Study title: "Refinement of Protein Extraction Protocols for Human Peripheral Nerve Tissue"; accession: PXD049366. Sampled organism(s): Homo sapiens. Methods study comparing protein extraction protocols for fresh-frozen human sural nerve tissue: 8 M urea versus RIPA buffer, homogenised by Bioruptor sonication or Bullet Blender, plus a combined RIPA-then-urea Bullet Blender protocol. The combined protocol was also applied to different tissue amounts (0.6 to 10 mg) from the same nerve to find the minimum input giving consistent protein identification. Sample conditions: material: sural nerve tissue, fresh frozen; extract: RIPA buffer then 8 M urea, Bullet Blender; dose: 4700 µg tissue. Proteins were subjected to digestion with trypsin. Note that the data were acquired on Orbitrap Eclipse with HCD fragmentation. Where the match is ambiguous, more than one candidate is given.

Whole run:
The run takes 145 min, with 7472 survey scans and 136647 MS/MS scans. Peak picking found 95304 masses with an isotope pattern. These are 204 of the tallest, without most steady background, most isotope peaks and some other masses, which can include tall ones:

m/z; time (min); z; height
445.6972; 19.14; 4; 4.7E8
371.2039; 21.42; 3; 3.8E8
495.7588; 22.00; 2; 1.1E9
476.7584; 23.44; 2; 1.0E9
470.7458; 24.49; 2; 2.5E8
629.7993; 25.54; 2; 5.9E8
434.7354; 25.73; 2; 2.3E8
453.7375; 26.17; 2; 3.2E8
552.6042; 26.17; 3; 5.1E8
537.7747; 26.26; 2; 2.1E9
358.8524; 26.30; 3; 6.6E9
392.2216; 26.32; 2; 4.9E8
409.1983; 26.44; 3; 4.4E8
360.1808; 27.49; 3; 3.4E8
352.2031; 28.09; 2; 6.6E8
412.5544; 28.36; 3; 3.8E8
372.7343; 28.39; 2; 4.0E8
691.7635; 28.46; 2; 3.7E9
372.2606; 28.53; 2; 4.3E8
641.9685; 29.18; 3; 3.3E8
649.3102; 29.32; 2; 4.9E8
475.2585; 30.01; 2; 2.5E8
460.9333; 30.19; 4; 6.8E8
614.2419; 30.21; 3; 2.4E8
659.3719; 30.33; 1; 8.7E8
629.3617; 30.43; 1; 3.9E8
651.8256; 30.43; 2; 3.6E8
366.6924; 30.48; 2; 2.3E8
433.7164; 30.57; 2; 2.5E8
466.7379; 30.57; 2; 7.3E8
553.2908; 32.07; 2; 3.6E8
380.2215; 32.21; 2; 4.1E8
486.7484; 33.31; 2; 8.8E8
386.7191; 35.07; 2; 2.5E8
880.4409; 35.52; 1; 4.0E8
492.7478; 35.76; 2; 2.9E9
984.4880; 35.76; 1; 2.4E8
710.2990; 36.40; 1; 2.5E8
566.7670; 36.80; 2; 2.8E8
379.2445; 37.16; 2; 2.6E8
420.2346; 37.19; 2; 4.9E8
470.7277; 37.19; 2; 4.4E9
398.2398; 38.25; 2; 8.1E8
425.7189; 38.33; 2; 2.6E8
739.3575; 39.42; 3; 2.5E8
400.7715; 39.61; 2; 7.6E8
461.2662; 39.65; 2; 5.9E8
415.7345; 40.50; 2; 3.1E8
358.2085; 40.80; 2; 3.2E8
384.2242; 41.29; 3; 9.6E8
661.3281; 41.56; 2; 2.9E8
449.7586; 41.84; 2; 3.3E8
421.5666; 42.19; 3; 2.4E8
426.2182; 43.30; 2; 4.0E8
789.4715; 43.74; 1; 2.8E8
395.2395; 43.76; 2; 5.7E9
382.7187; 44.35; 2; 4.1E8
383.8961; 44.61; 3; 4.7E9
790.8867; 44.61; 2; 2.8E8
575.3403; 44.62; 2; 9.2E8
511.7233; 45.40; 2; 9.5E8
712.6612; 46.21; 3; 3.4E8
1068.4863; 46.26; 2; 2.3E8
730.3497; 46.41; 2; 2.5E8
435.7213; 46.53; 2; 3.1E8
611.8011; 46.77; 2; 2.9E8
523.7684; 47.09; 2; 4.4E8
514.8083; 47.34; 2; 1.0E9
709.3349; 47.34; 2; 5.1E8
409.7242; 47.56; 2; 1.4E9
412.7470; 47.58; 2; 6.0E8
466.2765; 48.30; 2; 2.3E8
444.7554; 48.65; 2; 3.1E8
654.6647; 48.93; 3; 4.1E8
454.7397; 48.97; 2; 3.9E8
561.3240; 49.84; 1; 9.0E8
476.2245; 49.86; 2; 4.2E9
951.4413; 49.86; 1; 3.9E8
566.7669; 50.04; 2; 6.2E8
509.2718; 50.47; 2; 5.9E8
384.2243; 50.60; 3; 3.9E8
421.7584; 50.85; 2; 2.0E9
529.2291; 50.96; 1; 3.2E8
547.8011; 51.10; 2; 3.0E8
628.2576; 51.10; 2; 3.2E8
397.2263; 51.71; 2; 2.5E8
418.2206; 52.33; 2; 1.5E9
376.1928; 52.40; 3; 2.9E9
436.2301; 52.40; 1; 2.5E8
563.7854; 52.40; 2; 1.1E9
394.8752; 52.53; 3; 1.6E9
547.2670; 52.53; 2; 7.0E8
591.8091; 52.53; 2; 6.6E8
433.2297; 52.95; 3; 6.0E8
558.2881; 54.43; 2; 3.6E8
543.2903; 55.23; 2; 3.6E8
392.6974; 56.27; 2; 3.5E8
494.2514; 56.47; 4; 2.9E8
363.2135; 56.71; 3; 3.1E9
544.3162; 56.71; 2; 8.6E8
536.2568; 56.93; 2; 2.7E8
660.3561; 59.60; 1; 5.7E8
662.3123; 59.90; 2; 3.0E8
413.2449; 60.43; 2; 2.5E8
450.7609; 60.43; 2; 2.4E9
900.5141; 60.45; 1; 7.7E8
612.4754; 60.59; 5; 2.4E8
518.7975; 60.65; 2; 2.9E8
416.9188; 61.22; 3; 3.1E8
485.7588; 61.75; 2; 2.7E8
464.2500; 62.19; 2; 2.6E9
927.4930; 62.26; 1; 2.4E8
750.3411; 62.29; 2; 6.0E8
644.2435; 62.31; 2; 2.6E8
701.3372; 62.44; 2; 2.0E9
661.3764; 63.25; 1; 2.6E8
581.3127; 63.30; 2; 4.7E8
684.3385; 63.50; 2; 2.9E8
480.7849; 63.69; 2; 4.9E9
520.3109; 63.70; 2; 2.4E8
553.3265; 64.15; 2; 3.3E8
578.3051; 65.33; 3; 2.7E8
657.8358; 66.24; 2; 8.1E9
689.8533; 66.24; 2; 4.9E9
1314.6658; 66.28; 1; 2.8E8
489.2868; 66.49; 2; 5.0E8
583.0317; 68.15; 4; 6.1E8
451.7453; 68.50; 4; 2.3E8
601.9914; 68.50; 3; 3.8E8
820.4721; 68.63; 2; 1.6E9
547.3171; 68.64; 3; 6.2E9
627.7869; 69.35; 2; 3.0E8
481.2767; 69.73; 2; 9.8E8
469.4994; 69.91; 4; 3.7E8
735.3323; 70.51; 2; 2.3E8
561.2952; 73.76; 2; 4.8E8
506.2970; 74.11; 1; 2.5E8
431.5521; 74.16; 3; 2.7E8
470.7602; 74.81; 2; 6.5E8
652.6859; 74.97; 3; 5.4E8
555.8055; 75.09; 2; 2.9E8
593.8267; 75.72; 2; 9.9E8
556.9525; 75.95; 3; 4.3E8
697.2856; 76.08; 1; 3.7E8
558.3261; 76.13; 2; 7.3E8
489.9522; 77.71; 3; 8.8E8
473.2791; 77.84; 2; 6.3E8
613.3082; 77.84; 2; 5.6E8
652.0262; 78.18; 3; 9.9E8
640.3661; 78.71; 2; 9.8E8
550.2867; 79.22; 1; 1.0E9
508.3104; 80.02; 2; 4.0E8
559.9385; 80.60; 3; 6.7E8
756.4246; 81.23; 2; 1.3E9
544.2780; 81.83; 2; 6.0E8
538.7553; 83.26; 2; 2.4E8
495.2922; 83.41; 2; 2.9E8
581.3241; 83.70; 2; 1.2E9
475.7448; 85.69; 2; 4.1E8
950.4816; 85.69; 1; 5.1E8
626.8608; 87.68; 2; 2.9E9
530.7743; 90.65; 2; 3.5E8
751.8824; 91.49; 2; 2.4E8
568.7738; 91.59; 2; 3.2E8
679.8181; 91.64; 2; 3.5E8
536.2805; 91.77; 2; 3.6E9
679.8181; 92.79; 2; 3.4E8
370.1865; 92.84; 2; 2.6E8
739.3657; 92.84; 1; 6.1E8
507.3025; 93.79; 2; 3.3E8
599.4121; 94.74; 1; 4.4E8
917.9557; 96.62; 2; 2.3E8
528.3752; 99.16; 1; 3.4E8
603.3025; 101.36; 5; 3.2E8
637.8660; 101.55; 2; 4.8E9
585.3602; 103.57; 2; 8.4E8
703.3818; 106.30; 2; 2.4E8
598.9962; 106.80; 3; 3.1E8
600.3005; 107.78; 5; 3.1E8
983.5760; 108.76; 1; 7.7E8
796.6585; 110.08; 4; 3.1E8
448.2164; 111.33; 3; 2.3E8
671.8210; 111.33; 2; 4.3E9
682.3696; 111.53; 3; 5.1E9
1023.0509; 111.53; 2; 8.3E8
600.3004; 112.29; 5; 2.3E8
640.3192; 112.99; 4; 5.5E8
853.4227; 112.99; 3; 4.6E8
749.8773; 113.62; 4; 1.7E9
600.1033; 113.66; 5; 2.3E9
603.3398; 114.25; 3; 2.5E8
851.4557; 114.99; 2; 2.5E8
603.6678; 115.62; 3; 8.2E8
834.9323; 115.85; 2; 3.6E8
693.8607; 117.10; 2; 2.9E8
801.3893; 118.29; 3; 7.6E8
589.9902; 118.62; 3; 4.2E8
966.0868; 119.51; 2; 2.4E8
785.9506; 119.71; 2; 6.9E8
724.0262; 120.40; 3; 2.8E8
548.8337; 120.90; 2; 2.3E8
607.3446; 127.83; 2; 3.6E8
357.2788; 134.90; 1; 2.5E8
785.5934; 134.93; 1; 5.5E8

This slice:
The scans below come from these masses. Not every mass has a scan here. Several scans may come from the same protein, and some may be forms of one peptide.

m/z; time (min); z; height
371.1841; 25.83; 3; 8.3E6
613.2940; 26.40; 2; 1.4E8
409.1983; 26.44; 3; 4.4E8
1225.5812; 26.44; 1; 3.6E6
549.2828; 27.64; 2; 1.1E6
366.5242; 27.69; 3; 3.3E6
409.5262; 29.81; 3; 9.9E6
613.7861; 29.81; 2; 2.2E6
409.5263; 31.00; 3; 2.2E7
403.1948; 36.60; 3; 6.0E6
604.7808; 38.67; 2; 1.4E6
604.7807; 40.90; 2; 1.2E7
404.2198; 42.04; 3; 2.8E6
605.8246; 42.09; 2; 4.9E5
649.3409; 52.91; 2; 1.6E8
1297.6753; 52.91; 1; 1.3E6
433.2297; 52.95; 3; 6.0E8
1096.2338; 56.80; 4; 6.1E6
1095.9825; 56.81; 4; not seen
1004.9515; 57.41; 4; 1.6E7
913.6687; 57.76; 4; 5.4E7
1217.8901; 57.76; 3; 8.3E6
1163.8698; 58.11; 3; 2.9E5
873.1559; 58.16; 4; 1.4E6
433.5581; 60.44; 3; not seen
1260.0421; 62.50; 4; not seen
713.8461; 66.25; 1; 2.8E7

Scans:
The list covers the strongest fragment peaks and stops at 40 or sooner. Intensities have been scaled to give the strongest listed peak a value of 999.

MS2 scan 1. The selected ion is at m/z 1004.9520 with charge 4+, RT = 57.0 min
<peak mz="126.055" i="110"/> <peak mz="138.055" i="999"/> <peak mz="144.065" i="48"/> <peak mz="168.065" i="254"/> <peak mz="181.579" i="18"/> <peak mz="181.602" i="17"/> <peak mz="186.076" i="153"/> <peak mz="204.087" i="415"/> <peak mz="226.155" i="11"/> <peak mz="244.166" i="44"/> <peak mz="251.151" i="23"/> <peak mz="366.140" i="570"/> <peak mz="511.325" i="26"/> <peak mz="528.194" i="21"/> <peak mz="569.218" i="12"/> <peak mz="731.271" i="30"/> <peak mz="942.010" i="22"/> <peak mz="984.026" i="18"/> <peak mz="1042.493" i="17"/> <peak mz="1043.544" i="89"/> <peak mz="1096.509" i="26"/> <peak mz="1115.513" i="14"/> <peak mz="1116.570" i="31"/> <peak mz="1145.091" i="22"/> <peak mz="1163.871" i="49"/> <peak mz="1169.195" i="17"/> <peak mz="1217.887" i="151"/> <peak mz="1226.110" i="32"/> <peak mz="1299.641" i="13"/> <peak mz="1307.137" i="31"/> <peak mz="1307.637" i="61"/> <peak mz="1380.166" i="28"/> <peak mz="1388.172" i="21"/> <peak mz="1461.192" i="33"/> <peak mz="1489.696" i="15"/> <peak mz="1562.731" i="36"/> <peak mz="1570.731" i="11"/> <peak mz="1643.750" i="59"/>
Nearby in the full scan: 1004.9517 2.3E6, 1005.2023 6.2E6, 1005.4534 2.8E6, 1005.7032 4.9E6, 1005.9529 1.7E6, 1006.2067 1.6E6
Explained peaks: -
Call: none found

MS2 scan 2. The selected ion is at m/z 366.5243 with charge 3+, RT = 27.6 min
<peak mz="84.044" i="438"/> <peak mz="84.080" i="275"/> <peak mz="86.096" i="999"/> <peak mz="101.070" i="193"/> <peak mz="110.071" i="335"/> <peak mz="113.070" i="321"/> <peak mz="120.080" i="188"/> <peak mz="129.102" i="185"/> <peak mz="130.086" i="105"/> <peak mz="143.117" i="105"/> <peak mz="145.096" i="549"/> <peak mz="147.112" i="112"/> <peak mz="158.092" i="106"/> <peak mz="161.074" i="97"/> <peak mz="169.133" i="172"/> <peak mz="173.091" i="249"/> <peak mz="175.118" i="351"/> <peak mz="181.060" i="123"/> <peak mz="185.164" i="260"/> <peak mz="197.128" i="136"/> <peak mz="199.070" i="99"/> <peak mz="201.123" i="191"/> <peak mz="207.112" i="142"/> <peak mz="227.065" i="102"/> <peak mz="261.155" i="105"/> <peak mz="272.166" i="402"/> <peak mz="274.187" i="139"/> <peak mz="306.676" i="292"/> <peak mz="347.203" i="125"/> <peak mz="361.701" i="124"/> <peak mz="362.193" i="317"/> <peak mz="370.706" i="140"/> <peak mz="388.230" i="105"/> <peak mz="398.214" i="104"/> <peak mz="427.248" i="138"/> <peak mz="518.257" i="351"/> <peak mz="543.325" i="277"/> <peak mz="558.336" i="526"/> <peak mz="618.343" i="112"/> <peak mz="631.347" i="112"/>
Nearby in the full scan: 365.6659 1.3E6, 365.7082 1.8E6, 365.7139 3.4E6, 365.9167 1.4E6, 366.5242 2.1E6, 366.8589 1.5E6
Explained peaks: {"147.11": "y1+ +K", "261.16": "y2+ +N", "398.21": "y3+ +H", "306.68": "y5++ +LT", "370.71": "y6++ +Q", "427.25": "y7++ +L", "129.10": "y1-H2O+", "130.09": "y1-NH3+", "361.70": "y6-H2O++", "362.19": "y6-NH3++", "227.07": "b2-H2O+", "84.04": "imm E-H2O", "84.08": "imm K-NH3", "86.10": "imm L/I", "101.07": "imm Q", "110.07": "imm H"}
Call: EDLQLTHNK
Estimated confidence: 99%
Protein: Lumican (LUM, P51884)

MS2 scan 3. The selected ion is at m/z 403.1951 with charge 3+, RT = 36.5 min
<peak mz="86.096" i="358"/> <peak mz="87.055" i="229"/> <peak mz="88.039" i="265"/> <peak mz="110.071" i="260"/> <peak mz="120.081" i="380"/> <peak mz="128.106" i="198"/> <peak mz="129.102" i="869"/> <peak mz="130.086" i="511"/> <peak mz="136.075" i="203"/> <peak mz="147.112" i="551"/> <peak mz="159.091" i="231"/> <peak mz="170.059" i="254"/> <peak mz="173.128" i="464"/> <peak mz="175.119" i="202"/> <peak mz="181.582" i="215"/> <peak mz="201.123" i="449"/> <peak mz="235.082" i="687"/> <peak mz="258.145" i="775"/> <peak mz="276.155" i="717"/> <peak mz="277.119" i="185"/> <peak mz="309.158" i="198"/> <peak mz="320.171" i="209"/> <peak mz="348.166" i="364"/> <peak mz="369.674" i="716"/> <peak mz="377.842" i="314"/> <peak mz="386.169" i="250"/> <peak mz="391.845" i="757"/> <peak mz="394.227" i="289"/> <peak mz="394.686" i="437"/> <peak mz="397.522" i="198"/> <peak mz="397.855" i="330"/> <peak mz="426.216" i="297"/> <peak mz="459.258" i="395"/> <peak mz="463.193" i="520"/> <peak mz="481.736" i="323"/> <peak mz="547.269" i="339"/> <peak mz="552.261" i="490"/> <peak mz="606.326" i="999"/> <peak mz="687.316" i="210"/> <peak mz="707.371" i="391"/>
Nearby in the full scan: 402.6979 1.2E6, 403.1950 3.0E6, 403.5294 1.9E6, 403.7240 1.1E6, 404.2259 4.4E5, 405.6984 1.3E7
Explained peaks: {"147.11": "y1+ +K", "276.16": "y2+ +E", "369.67": "y6++", "426.22": "y7++ +I", "547.27": "y9++ +NQ", "129.10": "y1-H2O+", "130.09": "y1-NH3+", "258.15": "y2-H2O+", "481.74": "y8-NH3++", "87.06": "a1+", "397.52": "precursor-NH3+++", "348.17": "internal-ID[Dehydrated]H", "463.19": "internal-D[Dehydrated]HID", "86.10": "imm L/I", "88.04": "imm D", "110.07": "imm H"}
Call: NNQID[Dehydrated]HIDEK
Estimated confidence: 45%
Not ruled out: NNQIDHID[Dehydrated]EK (45%)
The fragments leave the site open.
Protein: Lumican (LUM, P51884)

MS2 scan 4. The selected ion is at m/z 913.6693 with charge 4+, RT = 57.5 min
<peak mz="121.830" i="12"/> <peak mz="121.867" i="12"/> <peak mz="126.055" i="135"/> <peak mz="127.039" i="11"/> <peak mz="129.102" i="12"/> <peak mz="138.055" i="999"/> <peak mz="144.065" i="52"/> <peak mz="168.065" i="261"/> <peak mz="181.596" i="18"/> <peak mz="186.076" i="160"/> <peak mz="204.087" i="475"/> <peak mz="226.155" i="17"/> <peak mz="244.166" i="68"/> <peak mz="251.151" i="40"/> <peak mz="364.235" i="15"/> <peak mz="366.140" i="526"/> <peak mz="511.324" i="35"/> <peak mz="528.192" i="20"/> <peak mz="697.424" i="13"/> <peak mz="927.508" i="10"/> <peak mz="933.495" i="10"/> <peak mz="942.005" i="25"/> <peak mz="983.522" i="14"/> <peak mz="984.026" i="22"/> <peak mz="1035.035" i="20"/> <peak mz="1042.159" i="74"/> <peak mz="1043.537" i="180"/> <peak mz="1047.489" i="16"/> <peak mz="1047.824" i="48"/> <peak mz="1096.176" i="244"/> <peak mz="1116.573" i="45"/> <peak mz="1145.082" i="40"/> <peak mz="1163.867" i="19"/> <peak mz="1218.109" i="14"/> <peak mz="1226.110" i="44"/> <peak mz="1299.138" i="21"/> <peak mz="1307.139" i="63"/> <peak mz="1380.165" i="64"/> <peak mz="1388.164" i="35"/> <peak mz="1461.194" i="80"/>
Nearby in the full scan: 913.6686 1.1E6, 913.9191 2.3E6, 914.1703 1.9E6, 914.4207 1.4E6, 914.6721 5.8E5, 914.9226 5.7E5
Explained peaks: {"244.17": "y2+ +PK", "511.32": "y5+ +GPL", "697.42": "y7+ +SV", "927.51": "y9+ +TE", "251.15": "b2+ +LH", "364.24": "b3+ +I", "129.10": "y1-H2O+", "226.16": "y2-H2O+", "138.06": "ox HexNAc fragment", "144.07": "ox HexNAc fragment", "168.07": "ox HexNAc-2H2O", "186.08": "ox HexNAc-H2O", "204.09": "ox HexNAc", "366.14": "ox HexHexNAc", "528.19": "ox Hex2HexNAc", "942.01": "Y0++", "1116.57": "Y1+Fuc++", "1145.08": "Y2++", "1218.11": "Y2+Fuc++", "1226.11": "Y3++", "1307.14": "Y4++", "1388.16": "Y5++"}
Call: LHINHNN[Glycan:HexNAc4Hex5Fuc1]LTESVGPLPK
Estimated confidence: 90%
Protein: Lumican (LUM, P51884)

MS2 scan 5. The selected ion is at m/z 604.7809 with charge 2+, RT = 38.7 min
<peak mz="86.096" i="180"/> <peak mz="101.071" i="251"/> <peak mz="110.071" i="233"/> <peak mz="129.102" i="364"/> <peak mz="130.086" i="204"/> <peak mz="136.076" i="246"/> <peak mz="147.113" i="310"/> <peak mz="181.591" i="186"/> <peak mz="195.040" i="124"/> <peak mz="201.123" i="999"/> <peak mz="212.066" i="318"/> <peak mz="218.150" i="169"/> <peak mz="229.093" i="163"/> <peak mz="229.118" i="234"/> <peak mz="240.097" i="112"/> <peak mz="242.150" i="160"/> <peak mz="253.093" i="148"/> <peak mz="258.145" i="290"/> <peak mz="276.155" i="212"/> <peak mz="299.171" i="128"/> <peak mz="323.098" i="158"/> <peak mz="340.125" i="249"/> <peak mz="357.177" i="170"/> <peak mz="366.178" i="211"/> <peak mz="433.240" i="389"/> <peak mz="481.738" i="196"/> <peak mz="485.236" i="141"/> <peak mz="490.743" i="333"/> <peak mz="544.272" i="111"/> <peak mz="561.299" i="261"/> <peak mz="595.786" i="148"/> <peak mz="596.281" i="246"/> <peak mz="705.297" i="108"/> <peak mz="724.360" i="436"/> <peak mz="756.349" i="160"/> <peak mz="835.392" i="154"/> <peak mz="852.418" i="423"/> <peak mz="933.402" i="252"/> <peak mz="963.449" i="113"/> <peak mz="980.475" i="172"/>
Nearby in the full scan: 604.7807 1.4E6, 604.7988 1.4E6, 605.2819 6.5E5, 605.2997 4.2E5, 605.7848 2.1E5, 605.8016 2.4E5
Explained peaks: {"147.11": "y1+ +K", "276.16": "y2+ +E", "756.35": "y6+", "980.48": "y8+ +Q[Ammonia-loss]I", "490.74": "y8++", "229.09": "b2+ +NN", "340.13": "b3+ +Q[Ammonia-loss]", "705.30": "b6+ +IDH", "933.40": "b8+ +ID", "129.10": "y1-H2O+", "130.09": "y1-NH3+", "258.15": "y2-H2O+", "852.42": "y7-NH3+", "963.45": "y8-NH3+", "481.74": "y8-H2O++", "212.07": "b2-NH3+", "323.10": "b3-NH3+", "595.79": "precursor-H2O++", "201.12": "internal-ID-CO", "229.12": "internal-ID", "253.09": "internal-DH", "366.18": "internal-IDH", "86.10": "imm L/I", "110.07": "imm H"}
Call: NNQ[Ammonia-loss]IDHIDEK
Estimated confidence: 65%
Protein: Lumican (LUM, P51884), if the peptide is right

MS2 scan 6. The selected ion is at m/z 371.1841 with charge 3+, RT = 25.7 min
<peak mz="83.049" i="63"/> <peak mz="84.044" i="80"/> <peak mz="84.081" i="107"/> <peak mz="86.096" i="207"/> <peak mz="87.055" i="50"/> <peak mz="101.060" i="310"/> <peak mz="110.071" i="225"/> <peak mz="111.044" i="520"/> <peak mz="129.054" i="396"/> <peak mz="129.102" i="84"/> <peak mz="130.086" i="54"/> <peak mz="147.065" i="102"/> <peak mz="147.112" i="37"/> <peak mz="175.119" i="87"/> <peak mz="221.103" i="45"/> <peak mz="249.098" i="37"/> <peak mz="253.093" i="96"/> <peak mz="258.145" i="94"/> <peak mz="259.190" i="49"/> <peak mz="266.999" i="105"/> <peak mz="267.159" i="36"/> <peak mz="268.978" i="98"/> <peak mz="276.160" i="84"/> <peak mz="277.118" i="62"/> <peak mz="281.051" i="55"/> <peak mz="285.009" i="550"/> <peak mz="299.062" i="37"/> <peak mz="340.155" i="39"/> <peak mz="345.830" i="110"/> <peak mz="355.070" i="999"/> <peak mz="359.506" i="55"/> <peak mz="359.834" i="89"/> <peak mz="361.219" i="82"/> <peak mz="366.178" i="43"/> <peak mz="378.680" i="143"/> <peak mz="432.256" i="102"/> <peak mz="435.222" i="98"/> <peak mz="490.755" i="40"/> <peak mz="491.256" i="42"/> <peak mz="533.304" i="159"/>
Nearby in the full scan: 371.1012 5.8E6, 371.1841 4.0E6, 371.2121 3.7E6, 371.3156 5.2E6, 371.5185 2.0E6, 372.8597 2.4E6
Explained peaks: {"147.11": "y1+ +K", "276.16": "y2+ +E", "378.68": "y6++", "435.22": "y7++ +I", "129.10": "y1-H2O+", "130.09": "y1-NH3+", "258.15": "y2-H2O+", "87.06": "a1+", "84.04": "imm E-H2O", "84.08": "imm K-NH3", "86.10": "imm L/I", "110.07": "imm H"}
Call: NQIDHIDEK
Estimated confidence: 65%
Protein: Lumican (LUM, P51884), if the peptide is right

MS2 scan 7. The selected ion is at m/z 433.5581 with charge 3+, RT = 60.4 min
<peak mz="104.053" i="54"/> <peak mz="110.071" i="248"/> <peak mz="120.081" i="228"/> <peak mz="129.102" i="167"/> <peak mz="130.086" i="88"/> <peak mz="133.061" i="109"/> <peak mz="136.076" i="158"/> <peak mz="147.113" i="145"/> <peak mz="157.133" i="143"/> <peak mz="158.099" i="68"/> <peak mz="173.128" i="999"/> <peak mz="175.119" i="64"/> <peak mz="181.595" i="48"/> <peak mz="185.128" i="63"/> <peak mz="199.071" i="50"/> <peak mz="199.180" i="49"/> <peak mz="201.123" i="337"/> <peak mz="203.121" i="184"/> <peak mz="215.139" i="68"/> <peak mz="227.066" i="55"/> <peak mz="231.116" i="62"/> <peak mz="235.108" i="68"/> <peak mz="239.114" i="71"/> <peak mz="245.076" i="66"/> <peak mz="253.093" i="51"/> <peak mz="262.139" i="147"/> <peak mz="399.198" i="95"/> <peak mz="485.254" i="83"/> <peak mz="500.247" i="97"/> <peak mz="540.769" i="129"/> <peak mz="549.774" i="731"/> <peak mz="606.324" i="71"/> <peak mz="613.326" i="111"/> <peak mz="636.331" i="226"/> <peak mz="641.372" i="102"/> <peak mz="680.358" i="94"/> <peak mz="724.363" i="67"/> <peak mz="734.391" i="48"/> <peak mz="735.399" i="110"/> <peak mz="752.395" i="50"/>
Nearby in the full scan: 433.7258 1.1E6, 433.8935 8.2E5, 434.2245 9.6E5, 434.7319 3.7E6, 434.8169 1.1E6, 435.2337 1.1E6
Explained peaks: {"147.11": "y1+ +K", "262.14": "y2+ +N[Deamidated]", "399.20": "y3+ +H", "500.25": "y4+ +T", "613.33": "y5+ +L", "485.25": "y8++ +DLQ", "549.77": "y9++ +E", "201.12": "b2+ +SL", "129.10": "y1-H2O+", "130.09": "y1-NH3+", "724.36": "y6-NH3+", "540.77": "y9-H2O++", "173.13": "a2+", "215.14": "internal-LT", "227.07": "internal-ED-H2O", "239.11": "internal-TH", "245.08": "internal-ED", "253.09": "internal-HN[Deamidated]", "110.07": "imm H"}
Call: SLEDLQLTHN[Deamidated]K
Estimated confidence: 99%
Protein: Lumican (LUM, P51884)

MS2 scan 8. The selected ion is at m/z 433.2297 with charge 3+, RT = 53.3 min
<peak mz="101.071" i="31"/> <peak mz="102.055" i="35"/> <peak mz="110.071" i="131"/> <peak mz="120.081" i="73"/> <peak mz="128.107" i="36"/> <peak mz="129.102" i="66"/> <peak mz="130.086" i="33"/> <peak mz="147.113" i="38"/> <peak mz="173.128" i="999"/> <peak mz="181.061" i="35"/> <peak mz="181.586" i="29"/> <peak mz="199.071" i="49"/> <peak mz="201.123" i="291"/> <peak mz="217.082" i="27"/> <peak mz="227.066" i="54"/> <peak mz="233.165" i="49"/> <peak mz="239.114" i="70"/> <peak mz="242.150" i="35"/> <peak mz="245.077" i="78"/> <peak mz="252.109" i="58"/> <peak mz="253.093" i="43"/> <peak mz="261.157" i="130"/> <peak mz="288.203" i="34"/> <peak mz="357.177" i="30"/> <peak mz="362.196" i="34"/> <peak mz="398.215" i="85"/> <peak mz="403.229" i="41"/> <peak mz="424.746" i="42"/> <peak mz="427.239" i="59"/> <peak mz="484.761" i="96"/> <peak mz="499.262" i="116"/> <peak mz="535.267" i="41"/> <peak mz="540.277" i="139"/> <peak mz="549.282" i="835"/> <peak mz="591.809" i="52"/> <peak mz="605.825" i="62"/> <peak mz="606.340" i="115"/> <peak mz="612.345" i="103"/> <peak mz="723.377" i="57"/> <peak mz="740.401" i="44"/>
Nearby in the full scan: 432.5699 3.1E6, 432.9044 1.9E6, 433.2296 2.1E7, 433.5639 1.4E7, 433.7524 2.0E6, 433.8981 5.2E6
Relative to scan 7, this peptide measures about 0.99 Da lighter. Recurring here: scan 7's b2+ and y1+. Moved by the same mass, divided by the ion's charge: scan 7's y2+ to 261.16, y3+ to 398.22, y4+ to 499.26, y5+ to 612.35, y8++ to 484.76.
Explained peaks: {"147.11": "y1+ +K", "261.16": "y2+ +N", "398.22": "y3+ +H", "499.26": "y4+ +T", "612.35": "y5+ +L", "740.40": "y6+ +Q", "484.76": "y8++ +DL", "549.28": "y9++ +E", "605.83": "y10++ +L", "201.12": "b2+ +SL", "129.10": "y1-H2O+", "130.09": "y1-NH3+", "723.38": "y6-NH3+", "362.20": "y6-NH3++", "173.13": "a2+", "217.08": "internal-ED-CO", "227.07": "internal-ED-H2O", "239.11": "internal-TH", "242.15": "internal-LQ", "245.08": "internal-ED", "252.11": "internal-HN", "357.18": "internal-DLQ", "101.07": "imm Q", "102.06": "imm E", "110.07": "imm H"}
Call: SLEDLQLTHNK
Estimated confidence: 99%
Protein: Lumican (LUM, P51884)

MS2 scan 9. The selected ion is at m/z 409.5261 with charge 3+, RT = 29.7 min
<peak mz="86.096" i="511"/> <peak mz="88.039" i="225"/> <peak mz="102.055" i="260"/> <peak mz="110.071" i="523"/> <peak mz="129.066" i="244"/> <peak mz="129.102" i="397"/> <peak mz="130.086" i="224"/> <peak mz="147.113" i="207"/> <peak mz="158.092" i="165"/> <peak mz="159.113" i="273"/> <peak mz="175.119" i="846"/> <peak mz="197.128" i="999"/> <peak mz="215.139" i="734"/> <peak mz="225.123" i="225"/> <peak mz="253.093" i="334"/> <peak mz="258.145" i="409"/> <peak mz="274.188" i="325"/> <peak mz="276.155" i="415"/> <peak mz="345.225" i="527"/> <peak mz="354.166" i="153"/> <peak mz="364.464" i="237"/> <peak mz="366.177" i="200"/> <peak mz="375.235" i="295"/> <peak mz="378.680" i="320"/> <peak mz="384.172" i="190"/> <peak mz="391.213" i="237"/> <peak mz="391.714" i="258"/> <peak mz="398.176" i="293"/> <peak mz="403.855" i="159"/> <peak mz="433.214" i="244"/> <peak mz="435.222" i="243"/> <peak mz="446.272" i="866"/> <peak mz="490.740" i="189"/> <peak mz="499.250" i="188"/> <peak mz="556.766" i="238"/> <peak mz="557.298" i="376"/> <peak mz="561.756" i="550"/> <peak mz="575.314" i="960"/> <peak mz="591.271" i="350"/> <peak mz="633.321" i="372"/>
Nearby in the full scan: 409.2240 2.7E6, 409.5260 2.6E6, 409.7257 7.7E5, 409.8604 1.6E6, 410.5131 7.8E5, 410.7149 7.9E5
Explained peaks: {"147.11": "y1+ +K", "276.16": "y2+ +E", "378.68": "y6++", "435.22": "y7++ +I", "499.25": "y8++ +Q", "556.77": "y9++ +N[Deamidated]", "129.10": "y1-H2O+", "130.09": "y1-NH3+", "258.15": "y2-H2O+", "490.74": "y8-NH3++", "403.86": "precursor-NH3+++", "366.18": "internal-IDH", "86.10": "imm L/I", "88.04": "imm D", "102.06": "imm E", "110.07": "imm H"}
Call: NN[Deamidated]QIDHIDEK
Estimated confidence: 90%
Not ruled out: N[Deamidated]NQIDHIDEK (10%)
The fragments leave the site open.
Protein: Lumican (LUM, P51884)

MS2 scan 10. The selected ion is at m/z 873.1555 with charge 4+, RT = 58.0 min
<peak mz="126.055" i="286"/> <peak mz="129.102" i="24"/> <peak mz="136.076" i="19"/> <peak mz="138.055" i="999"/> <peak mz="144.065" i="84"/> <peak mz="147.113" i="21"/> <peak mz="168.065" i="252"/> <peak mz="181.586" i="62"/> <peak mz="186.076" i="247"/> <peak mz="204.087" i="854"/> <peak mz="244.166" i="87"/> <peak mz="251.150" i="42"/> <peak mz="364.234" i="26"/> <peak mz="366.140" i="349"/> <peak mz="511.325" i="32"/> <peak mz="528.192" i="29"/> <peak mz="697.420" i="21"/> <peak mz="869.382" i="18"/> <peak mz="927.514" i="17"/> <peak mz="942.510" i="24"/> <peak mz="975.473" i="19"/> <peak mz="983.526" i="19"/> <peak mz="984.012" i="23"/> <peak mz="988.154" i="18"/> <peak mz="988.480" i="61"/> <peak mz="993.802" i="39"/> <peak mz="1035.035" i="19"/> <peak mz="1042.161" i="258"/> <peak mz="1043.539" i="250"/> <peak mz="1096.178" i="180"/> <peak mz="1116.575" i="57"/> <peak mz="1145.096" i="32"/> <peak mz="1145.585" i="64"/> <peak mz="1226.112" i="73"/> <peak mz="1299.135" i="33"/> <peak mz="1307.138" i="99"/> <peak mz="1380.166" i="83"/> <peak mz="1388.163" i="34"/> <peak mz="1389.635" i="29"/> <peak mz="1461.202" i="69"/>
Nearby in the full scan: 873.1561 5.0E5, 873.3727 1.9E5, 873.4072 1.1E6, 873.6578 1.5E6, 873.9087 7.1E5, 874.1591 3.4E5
Explained peaks: {"147.11": "y1+ +K", "244.17": "y2+ +P", "511.33": "y5+ +GPL", "697.42": "y7+ +SV", "927.51": "y9+ +TE", "251.15": "b2+ +LH", "364.23": "b3+ +I", "129.10": "y1-H2O+", "138.06": "ox HexNAc fragment", "144.07": "ox HexNAc fragment", "168.07": "ox HexNAc-2H2O", "186.08": "ox HexNAc-H2O", "204.09": "ox HexNAc", "366.14": "ox HexHexNAc", "528.19": "ox Hex2HexNAc", "1116.58": "Y1+Fuc++", "1145.10": "Y2++", "1226.11": "Y3++", "1307.14": "Y4++", "1388.16": "Y5++"}
Call: LHINHNN[Glycan:HexNAc4Hex4Fuc1]LTESVGPLPK
Estimated confidence: 90%
Protein: Lumican (LUM, P51884)

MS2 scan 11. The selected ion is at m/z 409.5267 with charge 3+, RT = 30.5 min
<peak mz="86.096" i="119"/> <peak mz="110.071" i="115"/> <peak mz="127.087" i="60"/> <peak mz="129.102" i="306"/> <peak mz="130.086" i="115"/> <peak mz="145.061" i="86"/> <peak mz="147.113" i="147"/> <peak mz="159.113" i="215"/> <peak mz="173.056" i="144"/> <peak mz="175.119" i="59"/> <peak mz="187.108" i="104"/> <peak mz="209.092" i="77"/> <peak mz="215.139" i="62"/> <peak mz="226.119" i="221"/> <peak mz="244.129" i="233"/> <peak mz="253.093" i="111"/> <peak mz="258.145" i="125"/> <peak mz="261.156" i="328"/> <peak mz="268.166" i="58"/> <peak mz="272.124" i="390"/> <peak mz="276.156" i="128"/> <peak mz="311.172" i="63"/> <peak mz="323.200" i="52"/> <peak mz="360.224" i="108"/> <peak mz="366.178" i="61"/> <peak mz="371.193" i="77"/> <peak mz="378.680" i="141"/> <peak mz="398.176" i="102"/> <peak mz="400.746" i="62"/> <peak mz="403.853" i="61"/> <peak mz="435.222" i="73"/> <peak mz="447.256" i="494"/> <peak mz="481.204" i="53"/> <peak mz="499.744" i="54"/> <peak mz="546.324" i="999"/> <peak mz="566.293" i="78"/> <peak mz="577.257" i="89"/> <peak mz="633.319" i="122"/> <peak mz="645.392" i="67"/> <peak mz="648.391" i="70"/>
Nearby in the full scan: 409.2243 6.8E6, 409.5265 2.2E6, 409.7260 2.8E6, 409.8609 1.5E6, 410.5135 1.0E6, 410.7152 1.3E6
Explained peaks: {"147.11": "y1+ +K", "276.16": "y2+ +E", "378.68": "y6++", "435.22": "y7++ +I", "129.10": "y1-H2O+", "130.09": "y1-NH3+", "258.15": "y2-H2O+", "403.85": "precursor-NH3+++", "86.10": "imm L/I", "110.07": "imm H"}
Call: NN[Deamidated]QIDHIDEK
Estimated confidence: 35%
Not ruled out: NNQ[Deamidated]IDHIDEK (30%); N[Deamidated]NQIDHIDEK (25%)
The fragments leave the site open.
Protein: Lumican (LUM, P51884)

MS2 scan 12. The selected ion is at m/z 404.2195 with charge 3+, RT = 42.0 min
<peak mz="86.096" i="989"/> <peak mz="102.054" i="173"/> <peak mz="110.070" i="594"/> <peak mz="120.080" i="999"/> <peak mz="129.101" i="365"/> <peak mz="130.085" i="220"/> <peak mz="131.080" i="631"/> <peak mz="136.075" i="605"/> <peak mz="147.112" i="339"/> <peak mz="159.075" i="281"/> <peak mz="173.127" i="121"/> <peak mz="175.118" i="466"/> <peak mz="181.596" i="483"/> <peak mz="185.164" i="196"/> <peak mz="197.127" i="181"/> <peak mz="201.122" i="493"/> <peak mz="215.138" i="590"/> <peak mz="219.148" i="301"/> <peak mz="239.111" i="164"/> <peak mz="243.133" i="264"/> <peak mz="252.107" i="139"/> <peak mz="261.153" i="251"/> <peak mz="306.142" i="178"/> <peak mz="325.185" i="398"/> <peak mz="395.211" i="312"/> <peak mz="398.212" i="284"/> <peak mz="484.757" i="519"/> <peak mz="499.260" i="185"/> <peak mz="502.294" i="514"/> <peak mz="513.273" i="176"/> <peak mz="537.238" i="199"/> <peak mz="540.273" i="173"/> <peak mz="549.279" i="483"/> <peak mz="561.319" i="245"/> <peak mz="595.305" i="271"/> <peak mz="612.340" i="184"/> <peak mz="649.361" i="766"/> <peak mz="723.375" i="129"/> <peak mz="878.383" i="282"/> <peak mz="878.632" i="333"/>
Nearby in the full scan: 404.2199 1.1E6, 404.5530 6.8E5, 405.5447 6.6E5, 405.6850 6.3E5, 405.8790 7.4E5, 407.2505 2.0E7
Relative to scan 8, this peptide measures about 87.03 Da lighter. The peaks in common include scan 8's y1+, y2+, y3+, y4+, y5+, y8++ and y9++.
Explained peaks: {"147.11": "y1+ +K", "261.15": "y2+ +N", "131.08": "y2++", "398.21": "y3+ +H", "499.26": "y4+ +T", "612.34": "y5+ +L", "484.76": "y8++ +DLQ", "549.28": "y9++ +E", "243.13": "b2+ +LE", "129.10": "y1-H2O+", "130.09": "y1-NH3+", "723.38": "y6-NH3+", "540.27": "y9-H2O++", "215.14": "a2+", "239.11": "internal-TH", "252.11": "internal-HN", "86.10": "imm L/I", "102.05": "imm E", "110.07": "imm H"}
Call: LEDLQLTHNK
Estimated confidence: 99%
Protein: Lumican (LUM, P51884)

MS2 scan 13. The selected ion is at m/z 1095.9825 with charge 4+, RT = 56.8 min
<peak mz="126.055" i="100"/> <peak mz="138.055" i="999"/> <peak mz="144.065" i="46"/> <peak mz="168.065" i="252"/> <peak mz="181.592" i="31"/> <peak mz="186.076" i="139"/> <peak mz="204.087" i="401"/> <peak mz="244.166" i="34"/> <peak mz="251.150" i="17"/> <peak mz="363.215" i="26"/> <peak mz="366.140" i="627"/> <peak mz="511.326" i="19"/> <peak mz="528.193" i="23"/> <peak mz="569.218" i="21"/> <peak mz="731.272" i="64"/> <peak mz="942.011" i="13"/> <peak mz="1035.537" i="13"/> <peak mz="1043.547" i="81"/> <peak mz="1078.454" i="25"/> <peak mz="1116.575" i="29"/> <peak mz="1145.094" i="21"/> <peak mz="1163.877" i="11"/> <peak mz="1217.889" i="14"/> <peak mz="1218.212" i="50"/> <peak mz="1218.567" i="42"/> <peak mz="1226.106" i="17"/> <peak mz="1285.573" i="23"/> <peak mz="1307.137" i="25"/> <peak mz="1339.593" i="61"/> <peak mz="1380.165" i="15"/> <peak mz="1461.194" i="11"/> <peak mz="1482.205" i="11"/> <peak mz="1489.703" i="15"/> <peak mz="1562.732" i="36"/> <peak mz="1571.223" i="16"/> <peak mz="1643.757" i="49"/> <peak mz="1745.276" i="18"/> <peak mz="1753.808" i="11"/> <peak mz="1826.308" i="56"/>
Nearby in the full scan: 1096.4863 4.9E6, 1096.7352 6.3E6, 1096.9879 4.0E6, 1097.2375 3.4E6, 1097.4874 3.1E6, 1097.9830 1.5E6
Explained peaks: -
Call: unidentified

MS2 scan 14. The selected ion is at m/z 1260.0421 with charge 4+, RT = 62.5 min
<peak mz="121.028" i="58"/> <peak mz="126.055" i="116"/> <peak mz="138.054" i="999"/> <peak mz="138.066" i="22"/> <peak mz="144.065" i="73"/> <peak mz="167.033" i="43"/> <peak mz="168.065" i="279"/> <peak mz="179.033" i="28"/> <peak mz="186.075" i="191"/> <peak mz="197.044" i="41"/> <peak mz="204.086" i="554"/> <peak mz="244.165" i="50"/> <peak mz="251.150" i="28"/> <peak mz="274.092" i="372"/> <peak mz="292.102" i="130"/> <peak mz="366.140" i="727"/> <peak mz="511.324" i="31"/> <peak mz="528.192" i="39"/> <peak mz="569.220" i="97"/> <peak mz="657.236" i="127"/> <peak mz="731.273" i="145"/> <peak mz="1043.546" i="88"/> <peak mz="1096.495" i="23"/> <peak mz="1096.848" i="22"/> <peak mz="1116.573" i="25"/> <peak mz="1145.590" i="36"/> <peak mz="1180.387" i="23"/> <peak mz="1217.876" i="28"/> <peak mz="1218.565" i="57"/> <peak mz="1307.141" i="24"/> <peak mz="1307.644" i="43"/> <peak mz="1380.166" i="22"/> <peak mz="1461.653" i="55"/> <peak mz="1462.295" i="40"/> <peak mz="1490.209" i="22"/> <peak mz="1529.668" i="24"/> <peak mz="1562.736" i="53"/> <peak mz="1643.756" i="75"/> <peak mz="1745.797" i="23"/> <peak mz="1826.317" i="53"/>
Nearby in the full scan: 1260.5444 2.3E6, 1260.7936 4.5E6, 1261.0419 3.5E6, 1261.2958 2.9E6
Explained peaks: -
Call: unknown

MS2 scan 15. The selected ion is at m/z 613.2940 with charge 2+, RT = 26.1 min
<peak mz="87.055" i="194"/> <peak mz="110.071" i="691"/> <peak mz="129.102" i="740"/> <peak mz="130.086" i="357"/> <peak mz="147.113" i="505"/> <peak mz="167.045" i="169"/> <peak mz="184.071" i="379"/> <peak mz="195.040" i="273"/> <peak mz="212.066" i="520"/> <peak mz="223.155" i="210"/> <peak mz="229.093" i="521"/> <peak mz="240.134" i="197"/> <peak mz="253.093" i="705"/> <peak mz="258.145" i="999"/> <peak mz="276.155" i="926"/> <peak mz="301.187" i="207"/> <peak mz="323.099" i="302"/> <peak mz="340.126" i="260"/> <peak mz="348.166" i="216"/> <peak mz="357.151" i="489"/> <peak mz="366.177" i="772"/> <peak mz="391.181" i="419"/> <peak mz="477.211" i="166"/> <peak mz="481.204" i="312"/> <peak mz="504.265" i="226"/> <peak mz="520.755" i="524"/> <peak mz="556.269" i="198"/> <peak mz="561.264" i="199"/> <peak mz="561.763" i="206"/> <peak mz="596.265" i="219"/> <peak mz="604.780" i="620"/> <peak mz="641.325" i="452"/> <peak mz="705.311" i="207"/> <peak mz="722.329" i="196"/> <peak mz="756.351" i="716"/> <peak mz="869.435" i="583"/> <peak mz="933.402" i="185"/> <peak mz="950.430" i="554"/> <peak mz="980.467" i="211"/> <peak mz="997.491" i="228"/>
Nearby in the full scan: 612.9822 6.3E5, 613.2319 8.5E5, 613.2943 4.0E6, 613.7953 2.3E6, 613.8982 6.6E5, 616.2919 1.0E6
Against scan 9, this peptide measures about 0.98 Da lighter. Recurring here: scan 9's y1+ and y2+. Shifted by that mass, divided by the ion's charge: scan 9's y9++ to 556.27.
Explained peaks: {"147.11": "y1+ +K", "276.16": "y2+ +E", "391.18": "y3+ +D", "504.27": "y4+ +I", "641.33": "y5+ +H", "756.35": "y6+ +D", "869.44": "y7+ +I", "997.49": "y8+ +Q", "556.27": "y9++ +N", "229.09": "b2+ +NN", "357.15": "b3+ +Q", "950.43": "b8+", "129.10": "y1-H2O+", "130.09": "y1-NH3+", "258.15": "y2-H2O+", "980.47": "y8-NH3+", "212.07": "b2-NH3+", "340.13": "b3-NH3+", "933.40": "b8-NH3+", "87.06": "a1+", "604.78": "precursor-NH3++", "253.09": "internal-DH", "366.18": "internal-IDH", "481.20": "internal-DHID", "110.07": "imm H"}
Call: NNQIDHIDEK
Estimated confidence: 99%
Protein: Lumican (LUM, P51884)

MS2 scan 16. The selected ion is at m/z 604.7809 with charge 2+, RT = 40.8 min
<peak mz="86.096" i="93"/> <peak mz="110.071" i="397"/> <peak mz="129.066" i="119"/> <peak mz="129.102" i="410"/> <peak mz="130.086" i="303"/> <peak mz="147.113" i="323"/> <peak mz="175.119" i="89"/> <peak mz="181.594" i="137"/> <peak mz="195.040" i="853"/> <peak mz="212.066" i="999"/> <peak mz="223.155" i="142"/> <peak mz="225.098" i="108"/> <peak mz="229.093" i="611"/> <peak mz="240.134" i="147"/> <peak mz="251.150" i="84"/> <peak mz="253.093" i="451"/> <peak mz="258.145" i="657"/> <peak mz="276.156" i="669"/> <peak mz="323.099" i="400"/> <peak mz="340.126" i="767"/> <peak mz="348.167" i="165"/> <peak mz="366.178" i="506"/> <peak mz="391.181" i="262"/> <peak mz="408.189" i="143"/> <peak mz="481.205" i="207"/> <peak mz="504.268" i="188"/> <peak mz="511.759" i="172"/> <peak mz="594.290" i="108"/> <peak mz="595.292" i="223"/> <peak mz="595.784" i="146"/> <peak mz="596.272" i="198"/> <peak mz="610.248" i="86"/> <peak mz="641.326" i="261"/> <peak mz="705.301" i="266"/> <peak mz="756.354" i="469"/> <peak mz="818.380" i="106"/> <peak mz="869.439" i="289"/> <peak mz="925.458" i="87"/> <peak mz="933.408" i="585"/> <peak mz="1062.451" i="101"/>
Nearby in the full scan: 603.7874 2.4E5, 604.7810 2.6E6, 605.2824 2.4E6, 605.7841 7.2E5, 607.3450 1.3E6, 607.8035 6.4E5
Explained peaks: {"147.11": "y1+ +K", "276.16": "y2+ +E", "391.18": "y3+ +D", "504.27": "y4+ +I", "641.33": "y5+ +H", "756.35": "y6+ +D", "869.44": "y7+ +I", "212.07": "b2+ +N[Ammonia-loss]N", "340.13": "b3+ +Q", "705.30": "b6+ +IDH", "818.38": "b7+ +I", "933.41": "b8+ +D", "1062.45": "b9+ +E", "129.10": "y1-H2O+", "130.09": "y1-NH3+", "258.15": "y2-H2O+", "195.04": "b2-NH3+", "323.10": "b3-NH3+", "596.27": "precursor-NH3++", "223.16": "internal-HI-CO", "225.10": "internal-DH-CO", "251.15": "internal-HI", "253.09": "internal-DH", "366.18": "internal-IDH", "481.21": "internal-DHID", "86.10": "imm L/I", "110.07": "imm H"}
Call: N[Ammonia-loss]NQIDHIDEK
Estimated confidence: 35%
Not ruled out: NN[Ammonia-loss]QIDHIDEK (30%); NNQ[Ammonia-loss]IDHIDEK (10%)
The fragments leave the site open.
Protein: Lumican (LUM, P51884), if the peptide is right

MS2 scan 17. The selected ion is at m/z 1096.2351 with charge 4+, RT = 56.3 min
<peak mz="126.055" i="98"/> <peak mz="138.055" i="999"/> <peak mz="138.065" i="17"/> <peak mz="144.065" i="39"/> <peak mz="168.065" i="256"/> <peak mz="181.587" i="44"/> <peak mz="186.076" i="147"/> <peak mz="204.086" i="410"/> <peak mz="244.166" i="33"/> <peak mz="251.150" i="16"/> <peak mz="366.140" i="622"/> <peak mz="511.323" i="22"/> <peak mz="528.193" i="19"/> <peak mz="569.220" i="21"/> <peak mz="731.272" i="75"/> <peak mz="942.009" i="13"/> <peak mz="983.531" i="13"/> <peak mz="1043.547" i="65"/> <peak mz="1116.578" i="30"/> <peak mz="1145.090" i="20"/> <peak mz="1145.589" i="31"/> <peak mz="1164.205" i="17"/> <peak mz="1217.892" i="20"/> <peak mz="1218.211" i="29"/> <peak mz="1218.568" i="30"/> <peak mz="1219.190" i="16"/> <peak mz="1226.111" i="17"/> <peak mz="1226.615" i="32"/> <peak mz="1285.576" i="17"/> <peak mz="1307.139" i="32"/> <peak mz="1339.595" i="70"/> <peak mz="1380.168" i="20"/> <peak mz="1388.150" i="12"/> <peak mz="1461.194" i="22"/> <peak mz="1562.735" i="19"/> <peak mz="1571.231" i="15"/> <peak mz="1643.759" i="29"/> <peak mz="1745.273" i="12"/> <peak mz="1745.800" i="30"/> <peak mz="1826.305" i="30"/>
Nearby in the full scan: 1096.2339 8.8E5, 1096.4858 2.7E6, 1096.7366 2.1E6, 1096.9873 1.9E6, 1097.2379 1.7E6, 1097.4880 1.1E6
Explained peaks: -
Call: not identified

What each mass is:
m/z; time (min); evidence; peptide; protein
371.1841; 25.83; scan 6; NQIDHIDEK (uncertain); LUM, if the peptide is right
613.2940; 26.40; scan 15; NNQIDHIDEK; LUM
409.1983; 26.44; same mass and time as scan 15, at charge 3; NNQIDHIDEK; LUM
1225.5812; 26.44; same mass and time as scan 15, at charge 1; NNQIDHIDEK; LUM
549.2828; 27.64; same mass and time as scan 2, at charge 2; EDLQLTHNK; LUM
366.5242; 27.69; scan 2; EDLQLTHNK; LUM
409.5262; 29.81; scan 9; NN[Deamidated]QIDHIDEK (site uncertain); LUM
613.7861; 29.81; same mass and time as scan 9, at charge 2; NN[Deamidated]QIDHIDEK (site uncertain); LUM
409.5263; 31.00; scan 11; NN[Deamidated]QIDHIDEK (site uncertain); LUM
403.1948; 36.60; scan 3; NNQID[Dehydrated]HIDEK (site uncertain); LUM
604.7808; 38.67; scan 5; NNQ[Ammonia-loss]IDHIDEK (uncertain); LUM, if the peptide is right
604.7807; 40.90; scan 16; N[Ammonia-loss]NQIDHIDEK (only a guess); LUM, if the peptide is right
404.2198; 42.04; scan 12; LEDLQLTHNK; LUM
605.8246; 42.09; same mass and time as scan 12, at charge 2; LEDLQLTHNK; LUM
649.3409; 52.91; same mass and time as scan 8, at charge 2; SLEDLQLTHNK; LUM
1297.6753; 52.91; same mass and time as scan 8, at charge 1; SLEDLQLTHNK; LUM
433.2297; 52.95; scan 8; SLEDLQLTHNK; LUM
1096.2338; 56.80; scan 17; unknown; -
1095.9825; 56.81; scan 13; unknown; -
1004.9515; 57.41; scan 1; unknown; -
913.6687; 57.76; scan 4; LHINHNN[Glycan:HexNAc4Hex5Fuc1]LTESVGPLPK; LUM
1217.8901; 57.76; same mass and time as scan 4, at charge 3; LHINHNN[Glycan:HexNAc4Hex5Fuc1]LTESVGPLPK; LUM
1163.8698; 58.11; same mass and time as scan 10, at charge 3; LHINHNN[Glycan:HexNAc4Hex4Fuc1]LTESVGPLPK; LUM
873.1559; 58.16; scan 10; LHINHNN[Glycan:HexNAc4Hex4Fuc1]LTESVGPLPK; LUM
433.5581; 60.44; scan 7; SLEDLQLTHN[Deamidated]K; LUM
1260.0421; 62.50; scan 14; unknown; -
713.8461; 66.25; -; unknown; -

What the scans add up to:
- Scans 2, 3, 4, 7, 8, 9, 10, 11, 12 and 15: 5 peptides of Lumican (LUM, P51884). These scans cover residues 75-84 and 121-148 of its 338 residues. Scans 5, 6 and 16 may belong here too.